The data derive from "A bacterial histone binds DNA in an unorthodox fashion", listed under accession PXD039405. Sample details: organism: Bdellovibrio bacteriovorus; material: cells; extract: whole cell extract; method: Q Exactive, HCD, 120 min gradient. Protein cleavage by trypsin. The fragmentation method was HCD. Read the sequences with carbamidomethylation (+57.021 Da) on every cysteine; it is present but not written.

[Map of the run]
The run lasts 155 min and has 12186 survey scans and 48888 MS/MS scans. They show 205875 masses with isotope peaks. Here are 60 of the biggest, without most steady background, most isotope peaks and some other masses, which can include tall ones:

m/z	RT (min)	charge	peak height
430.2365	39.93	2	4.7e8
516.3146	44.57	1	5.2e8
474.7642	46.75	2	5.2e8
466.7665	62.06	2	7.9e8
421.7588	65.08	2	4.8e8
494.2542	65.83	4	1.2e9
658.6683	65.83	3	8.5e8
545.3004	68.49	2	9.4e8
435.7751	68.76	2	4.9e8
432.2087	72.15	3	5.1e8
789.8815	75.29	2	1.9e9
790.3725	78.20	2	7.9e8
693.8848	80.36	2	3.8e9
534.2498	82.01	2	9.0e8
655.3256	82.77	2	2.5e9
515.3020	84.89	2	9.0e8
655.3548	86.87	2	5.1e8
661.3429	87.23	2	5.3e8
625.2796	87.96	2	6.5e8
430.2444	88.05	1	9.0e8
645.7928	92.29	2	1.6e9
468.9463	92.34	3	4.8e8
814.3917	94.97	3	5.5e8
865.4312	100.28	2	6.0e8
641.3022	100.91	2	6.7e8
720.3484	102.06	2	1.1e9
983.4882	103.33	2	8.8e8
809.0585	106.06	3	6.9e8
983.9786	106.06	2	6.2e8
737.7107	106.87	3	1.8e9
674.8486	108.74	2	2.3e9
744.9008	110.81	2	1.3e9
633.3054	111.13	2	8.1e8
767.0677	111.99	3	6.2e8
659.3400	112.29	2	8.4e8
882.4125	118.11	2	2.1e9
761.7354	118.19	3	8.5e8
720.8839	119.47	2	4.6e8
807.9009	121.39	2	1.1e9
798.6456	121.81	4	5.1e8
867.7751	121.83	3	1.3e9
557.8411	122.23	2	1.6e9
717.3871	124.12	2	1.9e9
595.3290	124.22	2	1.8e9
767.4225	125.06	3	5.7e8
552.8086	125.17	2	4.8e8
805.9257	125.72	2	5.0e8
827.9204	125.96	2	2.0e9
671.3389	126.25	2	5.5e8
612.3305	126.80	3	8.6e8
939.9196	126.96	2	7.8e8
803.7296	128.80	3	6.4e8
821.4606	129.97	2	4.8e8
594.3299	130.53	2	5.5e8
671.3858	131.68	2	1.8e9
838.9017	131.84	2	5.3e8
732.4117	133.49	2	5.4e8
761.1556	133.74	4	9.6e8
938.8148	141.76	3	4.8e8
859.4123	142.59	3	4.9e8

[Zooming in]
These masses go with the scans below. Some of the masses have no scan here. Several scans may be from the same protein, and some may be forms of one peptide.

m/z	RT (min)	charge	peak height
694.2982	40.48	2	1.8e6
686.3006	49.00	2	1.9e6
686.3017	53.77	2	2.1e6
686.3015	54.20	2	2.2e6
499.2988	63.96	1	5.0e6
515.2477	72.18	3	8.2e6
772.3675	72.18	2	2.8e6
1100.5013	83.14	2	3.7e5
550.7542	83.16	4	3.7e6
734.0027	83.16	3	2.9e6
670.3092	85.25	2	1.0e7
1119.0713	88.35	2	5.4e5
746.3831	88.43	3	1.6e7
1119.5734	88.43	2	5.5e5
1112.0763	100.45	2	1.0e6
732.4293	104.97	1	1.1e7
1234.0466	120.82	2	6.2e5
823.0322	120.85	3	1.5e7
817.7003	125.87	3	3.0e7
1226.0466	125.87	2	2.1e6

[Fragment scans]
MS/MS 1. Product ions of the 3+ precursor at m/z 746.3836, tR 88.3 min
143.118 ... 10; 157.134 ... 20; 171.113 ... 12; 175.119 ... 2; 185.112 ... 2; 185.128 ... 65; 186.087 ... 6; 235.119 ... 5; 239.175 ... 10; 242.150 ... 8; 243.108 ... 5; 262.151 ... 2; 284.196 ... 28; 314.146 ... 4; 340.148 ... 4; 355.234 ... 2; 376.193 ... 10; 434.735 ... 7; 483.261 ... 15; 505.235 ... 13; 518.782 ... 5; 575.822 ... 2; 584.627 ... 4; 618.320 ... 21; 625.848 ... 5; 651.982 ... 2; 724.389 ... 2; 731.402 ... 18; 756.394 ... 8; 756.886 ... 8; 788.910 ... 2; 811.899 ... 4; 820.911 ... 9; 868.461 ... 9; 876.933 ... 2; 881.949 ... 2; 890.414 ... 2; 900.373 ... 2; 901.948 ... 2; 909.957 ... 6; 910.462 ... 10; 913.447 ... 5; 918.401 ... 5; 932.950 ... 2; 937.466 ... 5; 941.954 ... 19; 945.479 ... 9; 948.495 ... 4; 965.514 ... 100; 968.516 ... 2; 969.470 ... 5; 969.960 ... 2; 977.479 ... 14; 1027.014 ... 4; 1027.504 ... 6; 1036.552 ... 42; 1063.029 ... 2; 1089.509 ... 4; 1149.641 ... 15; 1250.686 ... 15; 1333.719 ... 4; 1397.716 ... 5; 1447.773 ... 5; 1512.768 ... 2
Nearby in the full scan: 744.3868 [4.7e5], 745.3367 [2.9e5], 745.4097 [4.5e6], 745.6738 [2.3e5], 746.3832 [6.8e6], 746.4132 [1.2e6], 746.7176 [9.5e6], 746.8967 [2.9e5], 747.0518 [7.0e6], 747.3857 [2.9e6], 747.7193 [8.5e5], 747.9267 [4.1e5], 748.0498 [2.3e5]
Proposed peptide: IAVAGGQENM[Oxidation]TLAPHLLENSR
Conf.: confident, 99%
Alternative assignments: none
Annotated peaks: 143.118 is internal-AV-CO | 157.134 is a2 | 171.113 is internal-AV | 175.119 is y1 | 185.128 is b2 | 186.087 is internal-GQ | 235.119 is internal-PH | 242.150 is internal-AVA | 243.108 is internal-GGQ | 262.151 is y2 | 284.196 is b3 | 314.146 is internal-AGGQ | 355.234 is b4 | 376.193 is y3 | 434.735 is y7++ | 483.261 is y8++ | 505.235 is y4 | 518.782 is y9++ | 618.320 is y5 | 625.848 is y11++ | 651.982 is y18+++ | 724.389 is y13-CH4SO++ | 731.402 is y6 | 756.394 is y13++ | 788.910 is y14-CH4SO++ | 811.899 is y14-H2O++ | 820.911 is y14++ | 868.461 is y7 | 909.957 is y17-CH4SO++ | 910.462 is y17-CH4SO++ M+1 | 913.447 is y16++ | 932.950 is y17-H2O++ | 941.954 is y17++ | 945.479 is y18-CH4SO++ | 948.495 is y8-NH3 | 965.514 is y8 | 977.479 is y18++ | 1027.014 is y19++ | 1036.552 is y9 | 1149.641 is y10 | 1250.686 is y11 | 1333.719 is y12-CH4SO | 1397.716 is y12 | 1447.773 is y13-CH4SO

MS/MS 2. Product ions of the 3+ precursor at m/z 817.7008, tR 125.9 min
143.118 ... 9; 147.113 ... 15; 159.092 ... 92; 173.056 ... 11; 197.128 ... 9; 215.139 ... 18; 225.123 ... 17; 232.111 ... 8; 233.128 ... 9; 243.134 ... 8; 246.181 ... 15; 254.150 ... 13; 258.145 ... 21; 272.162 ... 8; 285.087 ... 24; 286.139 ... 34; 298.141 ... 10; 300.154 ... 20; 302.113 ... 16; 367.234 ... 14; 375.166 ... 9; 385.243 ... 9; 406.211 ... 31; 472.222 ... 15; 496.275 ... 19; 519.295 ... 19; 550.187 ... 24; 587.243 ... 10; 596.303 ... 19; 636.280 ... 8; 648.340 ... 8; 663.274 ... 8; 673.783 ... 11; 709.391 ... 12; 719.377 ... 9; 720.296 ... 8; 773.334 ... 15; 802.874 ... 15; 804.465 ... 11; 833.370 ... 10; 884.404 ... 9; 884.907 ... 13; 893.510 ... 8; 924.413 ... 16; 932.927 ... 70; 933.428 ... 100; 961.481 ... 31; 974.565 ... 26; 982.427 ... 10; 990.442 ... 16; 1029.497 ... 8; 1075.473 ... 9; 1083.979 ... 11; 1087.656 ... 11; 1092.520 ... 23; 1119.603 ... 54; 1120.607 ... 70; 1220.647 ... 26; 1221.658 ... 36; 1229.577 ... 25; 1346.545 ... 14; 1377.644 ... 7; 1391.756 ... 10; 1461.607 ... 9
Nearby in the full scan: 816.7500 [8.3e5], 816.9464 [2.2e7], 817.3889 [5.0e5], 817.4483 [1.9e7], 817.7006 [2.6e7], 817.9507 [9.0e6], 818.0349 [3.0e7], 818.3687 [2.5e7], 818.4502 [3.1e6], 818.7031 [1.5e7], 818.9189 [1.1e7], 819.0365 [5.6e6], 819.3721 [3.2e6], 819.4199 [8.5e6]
Proposed peptide: DGLWDPYNNFHMGNAAEICVK
Conf.: confident, 99%
Alternative assignments: none
Annotated peaks: 147.113 is y1 | 159.092 is immonium W | 173.056 is b2 | 246.181 is y2 | 258.145 is a3 | 286.139 is b3 | 375.166 is internal-PYN | 406.211 is y3 | 472.222 is b4 | 519.295 is y4 | 587.243 is b5 | 636.280 is internal-PYNNF | 648.340 is y5 | 719.377 is y6 | 773.334 is internal-PYNNFH | 802.874 is y14++ | 884.404 is y15++ | 884.907 is y15++ M+1 | 924.413 is y16-NH3++ | 932.927 is y16++ | 933.428 is y16++ M+1 | 961.481 is y9 | 990.442 is y17++ | 1092.520 is y10 | 1229.577 is y11

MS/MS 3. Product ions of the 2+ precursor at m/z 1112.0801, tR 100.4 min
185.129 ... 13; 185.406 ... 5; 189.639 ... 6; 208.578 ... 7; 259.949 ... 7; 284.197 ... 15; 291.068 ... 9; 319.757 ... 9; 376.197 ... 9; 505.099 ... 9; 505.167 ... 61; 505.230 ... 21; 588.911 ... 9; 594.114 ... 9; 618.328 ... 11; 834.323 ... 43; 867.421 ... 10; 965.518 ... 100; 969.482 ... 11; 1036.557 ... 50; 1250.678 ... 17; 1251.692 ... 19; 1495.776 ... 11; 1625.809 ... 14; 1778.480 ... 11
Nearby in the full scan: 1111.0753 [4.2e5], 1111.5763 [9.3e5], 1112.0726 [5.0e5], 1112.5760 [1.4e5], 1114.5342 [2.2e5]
Proposed peptide: IAVAGGQENMTLAPHLLENSR with an M+2 precursor
Conf.: probable, 90%
Alternative assignments: none
Annotated peaks: 185.129 is b2 | 284.197 is b3 | 376.197 is y3 | 505.230 is y4 | 618.328 is y5 | 965.518 is y8 | 969.482 is y18++ | 1036.557 is y9 | 1250.678 is y11 | 1251.692 is y11 M+1 | 1495.776 is y13

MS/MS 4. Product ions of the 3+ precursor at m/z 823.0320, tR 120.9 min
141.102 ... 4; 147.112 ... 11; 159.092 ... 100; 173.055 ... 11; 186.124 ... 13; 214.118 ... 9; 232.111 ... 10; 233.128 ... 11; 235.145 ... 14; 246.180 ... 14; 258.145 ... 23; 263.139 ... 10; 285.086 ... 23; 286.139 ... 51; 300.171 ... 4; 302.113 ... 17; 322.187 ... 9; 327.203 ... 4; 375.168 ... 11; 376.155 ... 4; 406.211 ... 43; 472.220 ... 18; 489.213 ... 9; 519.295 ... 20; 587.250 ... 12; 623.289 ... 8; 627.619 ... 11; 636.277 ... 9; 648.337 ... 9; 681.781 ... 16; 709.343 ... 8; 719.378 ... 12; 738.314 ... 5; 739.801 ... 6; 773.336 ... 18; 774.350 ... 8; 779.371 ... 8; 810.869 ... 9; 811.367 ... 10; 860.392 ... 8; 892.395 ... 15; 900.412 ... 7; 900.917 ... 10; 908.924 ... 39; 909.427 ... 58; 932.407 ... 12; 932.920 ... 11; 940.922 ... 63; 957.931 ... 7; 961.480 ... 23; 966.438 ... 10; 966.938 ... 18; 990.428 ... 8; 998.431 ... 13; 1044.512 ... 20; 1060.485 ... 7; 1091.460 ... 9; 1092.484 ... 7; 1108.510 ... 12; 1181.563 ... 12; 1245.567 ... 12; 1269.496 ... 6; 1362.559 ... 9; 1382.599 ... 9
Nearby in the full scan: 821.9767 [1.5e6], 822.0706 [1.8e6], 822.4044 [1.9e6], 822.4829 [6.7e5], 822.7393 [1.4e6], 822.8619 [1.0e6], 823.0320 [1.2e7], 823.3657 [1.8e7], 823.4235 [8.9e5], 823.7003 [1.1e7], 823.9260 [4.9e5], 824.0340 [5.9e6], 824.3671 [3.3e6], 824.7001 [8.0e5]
Against scan 2, this peptide measures about 15.99 Da heavier. Recurring here: scan 2's b5, y1, y2, y3, y4, y5, y6 and y9. Moved by the same mass, divided by the ion's charge: that scan's y10 to 1108.510, y11 to 1245.567, y14++ to 810.869, y15++ to 892.395, y16++ to 940.922.
Proposed peptide: DGLWDPYNNFHM[Oxidation]GNAAEICVK
Conf.: confident, 99%
Alternative assignments: none
Annotated peaks: 147.112 is y1 | 159.092 is immonium W | 173.055 is b2 | 246.180 is y2 | 258.145 is a3 | 286.139 is b3 | 300.171 is internal-LW | 302.113 is internal-WD | 375.168 is internal-PYN | 406.211 is y3 | 472.220 is b4 | 519.295 is y4 | 587.250 is b5 | 623.289 is y11++ | 636.277 is internal-PYNNF | 648.337 is y5 | 719.378 is y6 | 773.336 is internal-PYNNFH | 810.869 is y14++ | 811.367 is y14++ M+1 | 860.392 is y15-CH4SO++ | 892.395 is y15++ | 908.924 is y16-CH4SO++ | 909.427 is y16-CH4SO++ M+1 | 932.407 is y16-NH3++ | 940.922 is y16++ | 961.480 is y9 | 966.438 is y17-CH4SO++ | 966.938 is y17-CH4SO++ M+1 | 998.431 is y17++ | 1044.512 is y10-CH4SO | 1108.510 is y10 | 1181.563 is y11-CH4SO | 1245.567 is y11

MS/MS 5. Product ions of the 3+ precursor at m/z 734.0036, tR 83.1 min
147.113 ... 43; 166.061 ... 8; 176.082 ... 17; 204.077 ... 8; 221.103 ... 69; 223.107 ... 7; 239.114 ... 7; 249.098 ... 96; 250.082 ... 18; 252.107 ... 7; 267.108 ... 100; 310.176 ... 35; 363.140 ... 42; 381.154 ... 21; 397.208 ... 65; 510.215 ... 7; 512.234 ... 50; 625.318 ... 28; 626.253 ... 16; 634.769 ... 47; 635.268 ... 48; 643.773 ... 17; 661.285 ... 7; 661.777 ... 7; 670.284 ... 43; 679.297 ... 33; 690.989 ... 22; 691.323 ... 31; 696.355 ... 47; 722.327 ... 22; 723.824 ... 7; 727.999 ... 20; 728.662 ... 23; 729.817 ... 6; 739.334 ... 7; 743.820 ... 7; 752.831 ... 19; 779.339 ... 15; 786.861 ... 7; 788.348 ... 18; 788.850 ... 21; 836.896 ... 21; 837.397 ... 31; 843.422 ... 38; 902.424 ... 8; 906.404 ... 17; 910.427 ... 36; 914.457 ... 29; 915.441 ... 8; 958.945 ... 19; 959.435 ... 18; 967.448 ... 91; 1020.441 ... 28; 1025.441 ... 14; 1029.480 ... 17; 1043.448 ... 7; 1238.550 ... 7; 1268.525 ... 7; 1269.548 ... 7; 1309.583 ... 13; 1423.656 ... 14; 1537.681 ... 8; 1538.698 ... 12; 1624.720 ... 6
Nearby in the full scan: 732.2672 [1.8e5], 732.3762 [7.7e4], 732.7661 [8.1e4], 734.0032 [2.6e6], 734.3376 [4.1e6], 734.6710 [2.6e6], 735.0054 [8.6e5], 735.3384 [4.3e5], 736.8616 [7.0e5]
Proposed peptide: EHNFTREEQDAFAIDSYK
Conf.: confident, 99%
Alternative assignments: none
Annotated peaks: 147.113 is y1 | 239.114 is a2 | 249.098 is b2-H2O | 252.107 is internal-HN | 267.108 is b2 | 310.176 is y2 | 363.140 is b3-H2O | 381.154 is b3 | 397.208 is y3 | 512.234 is y4 | 625.318 is y5 | 634.769 is b10-H2O++ | 635.268 is b10-H2O++ M+1 | 643.773 is b10++ | 670.284 is b11-H2O++ | 679.297 is b11++ | 690.989 is y17+++ | 691.323 is y17+++ M+1 | 696.355 is y6 | 727.999 is parent-H2O+++ | 743.820 is b12-H2O++ | 752.831 is b12++ | 779.339 is b13-H2O++ | 788.348 is b13++ | 788.850 is b13++ M+1 | 836.896 is y14++ | 837.397 is y14++ M+1 | 843.422 is y7 | 910.427 is y15++ | 914.457 is y8 | 967.448 is y16++ | 1025.441 is b8-H2O | 1029.480 is y9 | 1043.448 is b8 | 1268.525 is b10-H2O

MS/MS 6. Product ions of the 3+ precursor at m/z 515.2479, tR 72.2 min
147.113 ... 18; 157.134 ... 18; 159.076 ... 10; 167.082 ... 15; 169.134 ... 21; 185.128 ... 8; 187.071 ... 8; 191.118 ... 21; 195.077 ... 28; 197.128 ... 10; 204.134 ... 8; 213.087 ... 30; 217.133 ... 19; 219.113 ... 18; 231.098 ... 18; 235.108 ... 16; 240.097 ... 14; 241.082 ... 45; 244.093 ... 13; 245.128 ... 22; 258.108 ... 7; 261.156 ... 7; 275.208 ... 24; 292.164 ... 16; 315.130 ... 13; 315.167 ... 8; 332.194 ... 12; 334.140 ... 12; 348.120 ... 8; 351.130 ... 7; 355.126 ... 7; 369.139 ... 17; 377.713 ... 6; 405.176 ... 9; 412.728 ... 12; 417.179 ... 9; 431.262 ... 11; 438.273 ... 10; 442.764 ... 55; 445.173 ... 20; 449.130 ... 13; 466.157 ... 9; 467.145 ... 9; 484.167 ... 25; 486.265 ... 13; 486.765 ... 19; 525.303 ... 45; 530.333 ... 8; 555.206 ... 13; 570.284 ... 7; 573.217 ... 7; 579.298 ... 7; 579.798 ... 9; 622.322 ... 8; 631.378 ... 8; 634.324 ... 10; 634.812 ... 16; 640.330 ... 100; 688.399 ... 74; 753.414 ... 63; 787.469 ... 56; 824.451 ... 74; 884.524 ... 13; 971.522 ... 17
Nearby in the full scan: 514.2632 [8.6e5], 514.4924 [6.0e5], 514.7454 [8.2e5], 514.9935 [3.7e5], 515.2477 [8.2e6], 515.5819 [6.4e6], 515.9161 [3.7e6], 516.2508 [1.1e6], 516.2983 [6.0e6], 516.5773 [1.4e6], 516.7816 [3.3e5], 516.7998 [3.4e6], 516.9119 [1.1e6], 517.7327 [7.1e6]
Proposed peptide: EEQDAFAIDSYKK
Conf.: confident, 98%
Alternative assignments: none
Annotated peaks: 147.113 is y1 | 157.134 is internal-AI-CO | 159.076 is internal-DA-CO | 185.128 is internal-AI | 187.071 is internal-DA | 191.118 is internal-AF-CO | 219.113 is internal-AF | 231.098 is a2 | 240.097 is internal-EQ-H2O | 241.082 is b2-H2O | 244.093 is internal-QD | 258.108 is internal-EQ | 275.208 is y2 | 292.164 is internal-YK | 315.130 is internal-QDA | 334.140 is internal-DAF | 369.139 is b3-H2O | 405.176 is internal-DAFA | 412.728 is y7++ | 438.273 is y3 | 484.167 is b4-H2O | 486.265 is y8++ | 525.303 is y4 | 555.206 is b5-H2O | 570.284 is y10-H2O++ | 573.217 is b5 | 579.298 is y10++ | 579.798 is y10++ M+1 | 622.322 is y5-H2O | 634.324 is y11-H2O++ | 634.812 is y11-NH3++ | 640.330 is y5 | 753.414 is y6 | 824.451 is y7 | 971.522 is y8

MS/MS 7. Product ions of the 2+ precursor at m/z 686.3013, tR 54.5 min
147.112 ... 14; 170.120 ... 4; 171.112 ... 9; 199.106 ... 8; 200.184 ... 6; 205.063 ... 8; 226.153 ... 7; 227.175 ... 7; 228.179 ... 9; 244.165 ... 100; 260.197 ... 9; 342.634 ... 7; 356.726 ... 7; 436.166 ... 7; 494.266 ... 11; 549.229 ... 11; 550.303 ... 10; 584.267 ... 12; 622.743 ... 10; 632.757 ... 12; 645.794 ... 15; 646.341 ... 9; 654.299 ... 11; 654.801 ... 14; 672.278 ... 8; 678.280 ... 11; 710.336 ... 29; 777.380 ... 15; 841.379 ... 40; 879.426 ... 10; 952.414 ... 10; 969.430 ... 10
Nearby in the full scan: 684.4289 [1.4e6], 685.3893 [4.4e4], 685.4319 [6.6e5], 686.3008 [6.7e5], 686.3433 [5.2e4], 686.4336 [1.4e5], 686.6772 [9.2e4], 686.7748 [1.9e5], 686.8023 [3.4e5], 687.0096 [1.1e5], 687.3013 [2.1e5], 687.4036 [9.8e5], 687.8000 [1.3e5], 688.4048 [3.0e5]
Proposed peptide: M[Oxidation]GPTQMTDSM[Oxidation]IK
Conf.: confident, 99%
Alternative assignments: none
Annotated peaks: 147.112 is y1 | 205.063 is b2 | 260.197 is y2 | 494.266 is y4 | 584.267 is y10++ | 646.341 is y6-CH4SO | 654.299 is parent-CH4SO++ | 654.801 is parent-CH4SO++ M+1 | 710.336 is y6 | 777.380 is y7-CH4SO | 841.379 is y7 | 952.414 is y8-NH3 | 969.430 is y8

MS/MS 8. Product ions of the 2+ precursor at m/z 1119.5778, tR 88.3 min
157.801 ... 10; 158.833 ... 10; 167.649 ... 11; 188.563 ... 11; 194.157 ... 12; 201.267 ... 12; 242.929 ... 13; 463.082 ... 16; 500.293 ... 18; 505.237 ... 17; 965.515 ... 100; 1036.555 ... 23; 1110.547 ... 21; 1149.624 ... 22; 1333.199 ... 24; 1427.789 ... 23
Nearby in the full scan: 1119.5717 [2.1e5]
Proposed peptide: IAVAGGQENM[Oxidation]TLAPHLLENSR with an M+1 precursor
Conf.: possible, 60%
Alternative assignments: none
Annotated peaks: 505.237 is y4 | 965.515 is y8 | 1036.555 is y9 | 1110.547 is parent-NH3++ | 1149.624 is y10

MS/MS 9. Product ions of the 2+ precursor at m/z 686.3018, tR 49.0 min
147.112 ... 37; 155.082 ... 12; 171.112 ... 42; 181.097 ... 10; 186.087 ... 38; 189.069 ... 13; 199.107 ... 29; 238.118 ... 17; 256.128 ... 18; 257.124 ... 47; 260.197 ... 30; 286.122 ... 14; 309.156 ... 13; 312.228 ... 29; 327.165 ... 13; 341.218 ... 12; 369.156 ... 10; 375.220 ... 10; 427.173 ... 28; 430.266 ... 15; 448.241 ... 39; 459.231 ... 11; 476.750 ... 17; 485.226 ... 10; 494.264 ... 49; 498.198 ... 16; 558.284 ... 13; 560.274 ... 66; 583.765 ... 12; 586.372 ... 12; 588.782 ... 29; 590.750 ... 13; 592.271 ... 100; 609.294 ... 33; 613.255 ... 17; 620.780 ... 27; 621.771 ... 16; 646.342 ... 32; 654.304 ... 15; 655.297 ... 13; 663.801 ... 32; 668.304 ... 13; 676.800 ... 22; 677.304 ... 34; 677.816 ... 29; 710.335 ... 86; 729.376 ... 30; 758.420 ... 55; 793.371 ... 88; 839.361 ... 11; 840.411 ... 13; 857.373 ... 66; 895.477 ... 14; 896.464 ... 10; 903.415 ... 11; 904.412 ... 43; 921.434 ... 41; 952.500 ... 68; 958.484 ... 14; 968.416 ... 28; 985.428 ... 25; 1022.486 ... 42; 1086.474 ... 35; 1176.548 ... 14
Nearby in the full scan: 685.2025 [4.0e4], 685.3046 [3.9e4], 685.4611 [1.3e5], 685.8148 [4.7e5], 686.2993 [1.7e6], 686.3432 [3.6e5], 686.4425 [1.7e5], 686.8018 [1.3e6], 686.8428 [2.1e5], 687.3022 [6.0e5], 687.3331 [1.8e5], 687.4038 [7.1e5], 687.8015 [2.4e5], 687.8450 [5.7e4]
Same precursor as scan 7, but 5 min earlier. A modification may sit on another residue here, which would move the fragments between the two sites. Shared peaks include that scan's y1, y2, y4 and y6.
Proposed peptide: MGPTQM[Oxidation]TDSM[Oxidation]IK
Conf.: confident, 99%
Alternative assignments: none
Annotated peaks: 147.112 is y1 | 189.069 is b2 | 238.118 is internal-GPT-H2O | 256.128 is internal-GPT | 260.197 is y2 | 286.122 is b3 | 309.156 is internal-PTQ-H2O | 327.165 is internal-PTQ | 369.156 is b4-H2O | 430.266 is y4-CH4SO | 494.264 is y4 | 498.198 is b5-NH3 | 560.274 is y10-CH4SO++ | 583.765 is y10-NH3++ | 588.782 is y11-CH4SO++ | 592.271 is y10++ | 609.294 is y5 | 620.780 is y11++ | 646.342 is y6-CH4SO | 654.304 is parent-CH4SO++ | 677.304 is parent-H2O++ | 710.335 is y6 | 793.371 is y7-CH4SO | 839.361 is y7-H2O | 857.373 is y7 | 921.434 is y8-CH4SO | 968.416 is y8-NH3 | 985.428 is y8 | 1022.486 is y9-CH4SO | 1086.474 is y9 | 1176.548 is y11-CH4SO

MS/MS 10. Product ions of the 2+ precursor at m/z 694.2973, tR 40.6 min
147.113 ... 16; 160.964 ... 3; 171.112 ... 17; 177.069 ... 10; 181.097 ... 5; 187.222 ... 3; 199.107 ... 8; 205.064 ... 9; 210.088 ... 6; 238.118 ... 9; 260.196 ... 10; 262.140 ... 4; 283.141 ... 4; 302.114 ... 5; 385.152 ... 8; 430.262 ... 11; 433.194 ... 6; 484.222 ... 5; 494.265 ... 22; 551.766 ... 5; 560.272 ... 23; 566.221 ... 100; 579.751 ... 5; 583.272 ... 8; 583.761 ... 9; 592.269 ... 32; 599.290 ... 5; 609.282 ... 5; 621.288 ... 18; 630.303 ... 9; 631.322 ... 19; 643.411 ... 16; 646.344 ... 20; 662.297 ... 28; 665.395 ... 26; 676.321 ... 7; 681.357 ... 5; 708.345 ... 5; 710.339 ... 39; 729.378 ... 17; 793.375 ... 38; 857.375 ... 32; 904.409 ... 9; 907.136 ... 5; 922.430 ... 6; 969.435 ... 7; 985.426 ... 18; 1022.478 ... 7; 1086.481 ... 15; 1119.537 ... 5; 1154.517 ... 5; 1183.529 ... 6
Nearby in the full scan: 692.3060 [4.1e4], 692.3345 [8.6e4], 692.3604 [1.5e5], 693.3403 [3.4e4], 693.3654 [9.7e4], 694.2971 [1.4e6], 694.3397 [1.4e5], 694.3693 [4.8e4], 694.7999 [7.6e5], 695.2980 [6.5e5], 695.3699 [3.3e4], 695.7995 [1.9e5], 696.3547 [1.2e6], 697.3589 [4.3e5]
Compared with scan 9, this peptide measures about 15.99 Da heavier. Recurring here: that scan's y1, y2, y7, y8, y9 and y10++. Moved by the same mass: that scan's b2 to 205.064, b3 to 302.114.
Proposed peptide: M[Oxidation]GPTQMTDSM[Dioxidation]IK
Conf.: possible, 55%
Alternative assignments: M[Oxidation]GPTQM[Dioxidation]TDSMIK [unlikely, 35%]
Localization is not certain.
Annotated peaks (top candidate): 147.113 is y1 | 177.069 is a2 | 205.064 is b2 | 238.118 is b3-CH4SO | 260.196 is y2 | 302.114 is b3 | 385.152 is b4-H2O | 583.761 is y10-NH3++ | 592.269 is y10++ | 662.297 is parent-CH4SO++ | 857.375 is y7 | 985.426 is y8 | 1086.481 is y9 | 1183.529 is y10

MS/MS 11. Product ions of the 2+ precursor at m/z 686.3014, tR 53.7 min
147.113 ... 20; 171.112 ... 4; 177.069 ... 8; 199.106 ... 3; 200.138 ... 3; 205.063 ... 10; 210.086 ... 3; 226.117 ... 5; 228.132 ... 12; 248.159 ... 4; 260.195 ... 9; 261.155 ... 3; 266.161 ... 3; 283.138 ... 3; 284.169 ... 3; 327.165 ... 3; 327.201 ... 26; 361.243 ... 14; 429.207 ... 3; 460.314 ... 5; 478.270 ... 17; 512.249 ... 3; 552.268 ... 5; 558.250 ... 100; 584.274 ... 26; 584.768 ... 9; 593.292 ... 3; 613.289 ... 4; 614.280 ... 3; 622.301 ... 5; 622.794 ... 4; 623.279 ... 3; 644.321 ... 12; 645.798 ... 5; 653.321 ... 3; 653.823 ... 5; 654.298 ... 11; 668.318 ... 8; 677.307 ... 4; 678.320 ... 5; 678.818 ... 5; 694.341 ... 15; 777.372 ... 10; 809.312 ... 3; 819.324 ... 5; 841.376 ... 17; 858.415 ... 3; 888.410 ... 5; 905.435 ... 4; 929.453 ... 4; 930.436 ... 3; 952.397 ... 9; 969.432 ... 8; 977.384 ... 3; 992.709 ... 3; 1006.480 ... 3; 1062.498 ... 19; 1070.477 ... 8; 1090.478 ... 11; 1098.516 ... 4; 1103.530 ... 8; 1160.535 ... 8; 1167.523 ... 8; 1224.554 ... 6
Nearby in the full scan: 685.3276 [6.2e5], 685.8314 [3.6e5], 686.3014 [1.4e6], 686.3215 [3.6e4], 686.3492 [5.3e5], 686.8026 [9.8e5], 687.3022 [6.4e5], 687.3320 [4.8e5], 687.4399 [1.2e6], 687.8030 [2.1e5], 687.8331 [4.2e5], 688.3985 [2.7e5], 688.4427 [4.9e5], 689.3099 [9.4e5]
Same precursor as scan 7. A modification may sit on another residue here, which would move the fragments between the two sites. Shared peaks include scan 7's b2, y1, y2, y7, y8 and y10++.
Proposed peptide: M[Oxidation]GPTQM[Oxidation]TDSMIK
Conf.: confident, 99%
Alternative assignments: none
Annotated peaks: 147.113 is y1 | 177.069 is a2 | 205.063 is b2 | 260.195 is y2 | 327.165 is internal-PTQ | 478.270 is y4 | 552.268 is y10-CH4SO++ | 584.274 is y10++ | 593.292 is y5 | 654.298 is parent-CH4SO++ | 677.307 is y6-NH3 | 694.341 is y6 | 777.372 is y7-CH4SO | 841.376 is y7 | 905.435 is y8-CH4SO | 952.397 is y8-NH3 | 969.432 is y8 | 1006.480 is y9-CH4SO | 1070.477 is y9 | 1103.530 is y10-CH4SO | 1167.523 is y10 | 1224.554 is y11

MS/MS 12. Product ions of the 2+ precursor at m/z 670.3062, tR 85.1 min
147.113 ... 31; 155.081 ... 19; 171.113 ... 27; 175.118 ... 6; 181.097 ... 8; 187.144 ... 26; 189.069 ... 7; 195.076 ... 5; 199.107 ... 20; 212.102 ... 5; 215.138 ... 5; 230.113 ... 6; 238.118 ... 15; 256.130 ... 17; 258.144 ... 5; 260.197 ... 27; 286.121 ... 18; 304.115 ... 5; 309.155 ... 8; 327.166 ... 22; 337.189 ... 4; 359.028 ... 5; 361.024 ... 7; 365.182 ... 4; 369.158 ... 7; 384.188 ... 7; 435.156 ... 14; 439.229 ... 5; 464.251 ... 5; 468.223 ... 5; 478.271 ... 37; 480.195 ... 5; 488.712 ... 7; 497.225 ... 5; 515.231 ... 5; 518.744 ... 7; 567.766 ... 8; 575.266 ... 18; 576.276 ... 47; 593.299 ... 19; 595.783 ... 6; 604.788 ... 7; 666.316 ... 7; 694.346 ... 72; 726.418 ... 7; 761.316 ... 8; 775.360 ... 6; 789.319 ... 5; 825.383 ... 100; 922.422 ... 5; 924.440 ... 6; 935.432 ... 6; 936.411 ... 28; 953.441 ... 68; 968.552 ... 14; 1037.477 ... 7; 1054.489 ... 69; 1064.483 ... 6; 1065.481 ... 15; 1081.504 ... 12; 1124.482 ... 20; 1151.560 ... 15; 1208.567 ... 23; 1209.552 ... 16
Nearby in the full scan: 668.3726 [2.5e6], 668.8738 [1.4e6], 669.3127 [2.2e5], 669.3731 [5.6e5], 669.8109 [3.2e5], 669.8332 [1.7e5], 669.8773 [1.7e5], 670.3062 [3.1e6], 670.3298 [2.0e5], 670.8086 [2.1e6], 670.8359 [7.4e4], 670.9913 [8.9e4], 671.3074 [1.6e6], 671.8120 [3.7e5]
Against scan 11, this peptide measures about 31.99 Da lighter. Recurring here: scan 11's y1, y2, y4, y5 and y6.
Proposed peptide: MGPTQMTDSMIK
Conf.: confident, 99%
Alternative assignments: none
Annotated peaks: 147.113 is y1 | 155.081 is internal-GP | 171.113 is internal-PT-CO | 181.097 is internal-PT-H2O | 189.069 is b2 | 199.107 is internal-PT | 212.102 is internal-TQ-H2O | 230.113 is internal-TQ | 238.118 is internal-GPT-H2O | 256.130 is internal-GPT | 260.197 is y2 | 286.121 is b3 | 304.115 is internal-TDS | 309.155 is internal-PTQ-H2O | 327.166 is internal-PTQ | 369.158 is b4-H2O | 384.188 is internal-GPTQ | 435.156 is internal-MTDS | 468.223 is y8-H2O++ | 478.271 is y4 | 497.225 is b5-H2O | 515.231 is b5 | 518.744 is y9-H2O++ | 567.766 is y10-NH3++ | 576.276 is y10++ | 593.299 is y5 | 595.783 is y11-H2O++ | 604.788 is y11++ | 694.346 is y6 | 825.383 is y7 | 935.432 is y8-H2O | 936.411 is y8-NH3 | 953.441 is y8 | 1037.477 is y9-NH3 | 1054.489 is y9 | 1151.560 is y10 | 1208.567 is y11

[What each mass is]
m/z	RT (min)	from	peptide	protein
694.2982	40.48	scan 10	M[Oxidation]GPTQMTDSM[Dioxidation]IK (site uncertain)	Probable acetyl-CoA acetyltransferase (Q6MLB9)
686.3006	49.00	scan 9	MGPTQM[Oxidation]TDSM[Oxidation]IK	Probable acetyl-CoA acetyltransferase (Q6MLB9)
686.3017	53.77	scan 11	M[Oxidation]GPTQM[Oxidation]TDSMIK	Probable acetyl-CoA acetyltransferase (Q6MLB9)
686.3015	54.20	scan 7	M[Oxidation]GPTQMTDSM[Oxidation]IK	Probable acetyl-CoA acetyltransferase (Q6MLB9)
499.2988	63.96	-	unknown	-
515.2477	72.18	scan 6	EEQDAFAIDSYKK	Probable acetyl-CoA acetyltransferase (Q6MLB9)
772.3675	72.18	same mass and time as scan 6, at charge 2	EEQDAFAIDSYKK	Probable acetyl-CoA acetyltransferase (Q6MLB9)
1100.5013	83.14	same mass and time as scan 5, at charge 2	EHNFTREEQDAFAIDSYK	Probable acetyl-CoA acetyltransferase (Q6MLB9)
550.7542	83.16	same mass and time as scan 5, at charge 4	EHNFTREEQDAFAIDSYK	Probable acetyl-CoA acetyltransferase (Q6MLB9)
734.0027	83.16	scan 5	EHNFTREEQDAFAIDSYK	Probable acetyl-CoA acetyltransferase (Q6MLB9)
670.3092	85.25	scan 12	MGPTQMTDSMIK	Probable acetyl-CoA acetyltransferase (Q6MLB9)
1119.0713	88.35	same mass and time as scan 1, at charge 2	IAVAGGQENM[Oxidation]TLAPHLLENSR	Probable acetyl-CoA acetyltransferase (Q6MLB9)
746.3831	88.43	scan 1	IAVAGGQENM[Oxidation]TLAPHLLENSR	Probable acetyl-CoA acetyltransferase (Q6MLB9)
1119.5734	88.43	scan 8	IAVAGGQENM[Oxidation]TLAPHLLENSR with an M+1 precursor (uncertain)	Probable acetyl-CoA acetyltransferase (Q6MLB9), if the peptide is right
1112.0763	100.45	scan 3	IAVAGGQENMTLAPHLLENSR with an M+2 precursor	Probable acetyl-CoA acetyltransferase (Q6MLB9)
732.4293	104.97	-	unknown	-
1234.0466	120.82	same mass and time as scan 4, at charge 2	DGLWDPYNNFHM[Oxidation]GNAAEICVK	Probable acetyl-CoA acetyltransferase (Q6MLB9)
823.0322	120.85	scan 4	DGLWDPYNNFHM[Oxidation]GNAAEICVK	Probable acetyl-CoA acetyltransferase (Q6MLB9)
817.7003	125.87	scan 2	DGLWDPYNNFHMGNAAEICVK	Probable acetyl-CoA acetyltransferase (Q6MLB9)
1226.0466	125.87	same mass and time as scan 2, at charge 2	DGLWDPYNNFHMGNAAEICVK	Probable acetyl-CoA acetyltransferase (Q6MLB9)

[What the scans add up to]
- Scans 1, 2, 3, 4, 5, 6, 7, 9, 10, 11 and 12: 5 peptides of Probable acetyl-CoA acetyltransferase (Bd2095, Q6MLB9). These scans cover residues 109-129 and 134-185 of its 391 residues. Scan 8 may belong here too.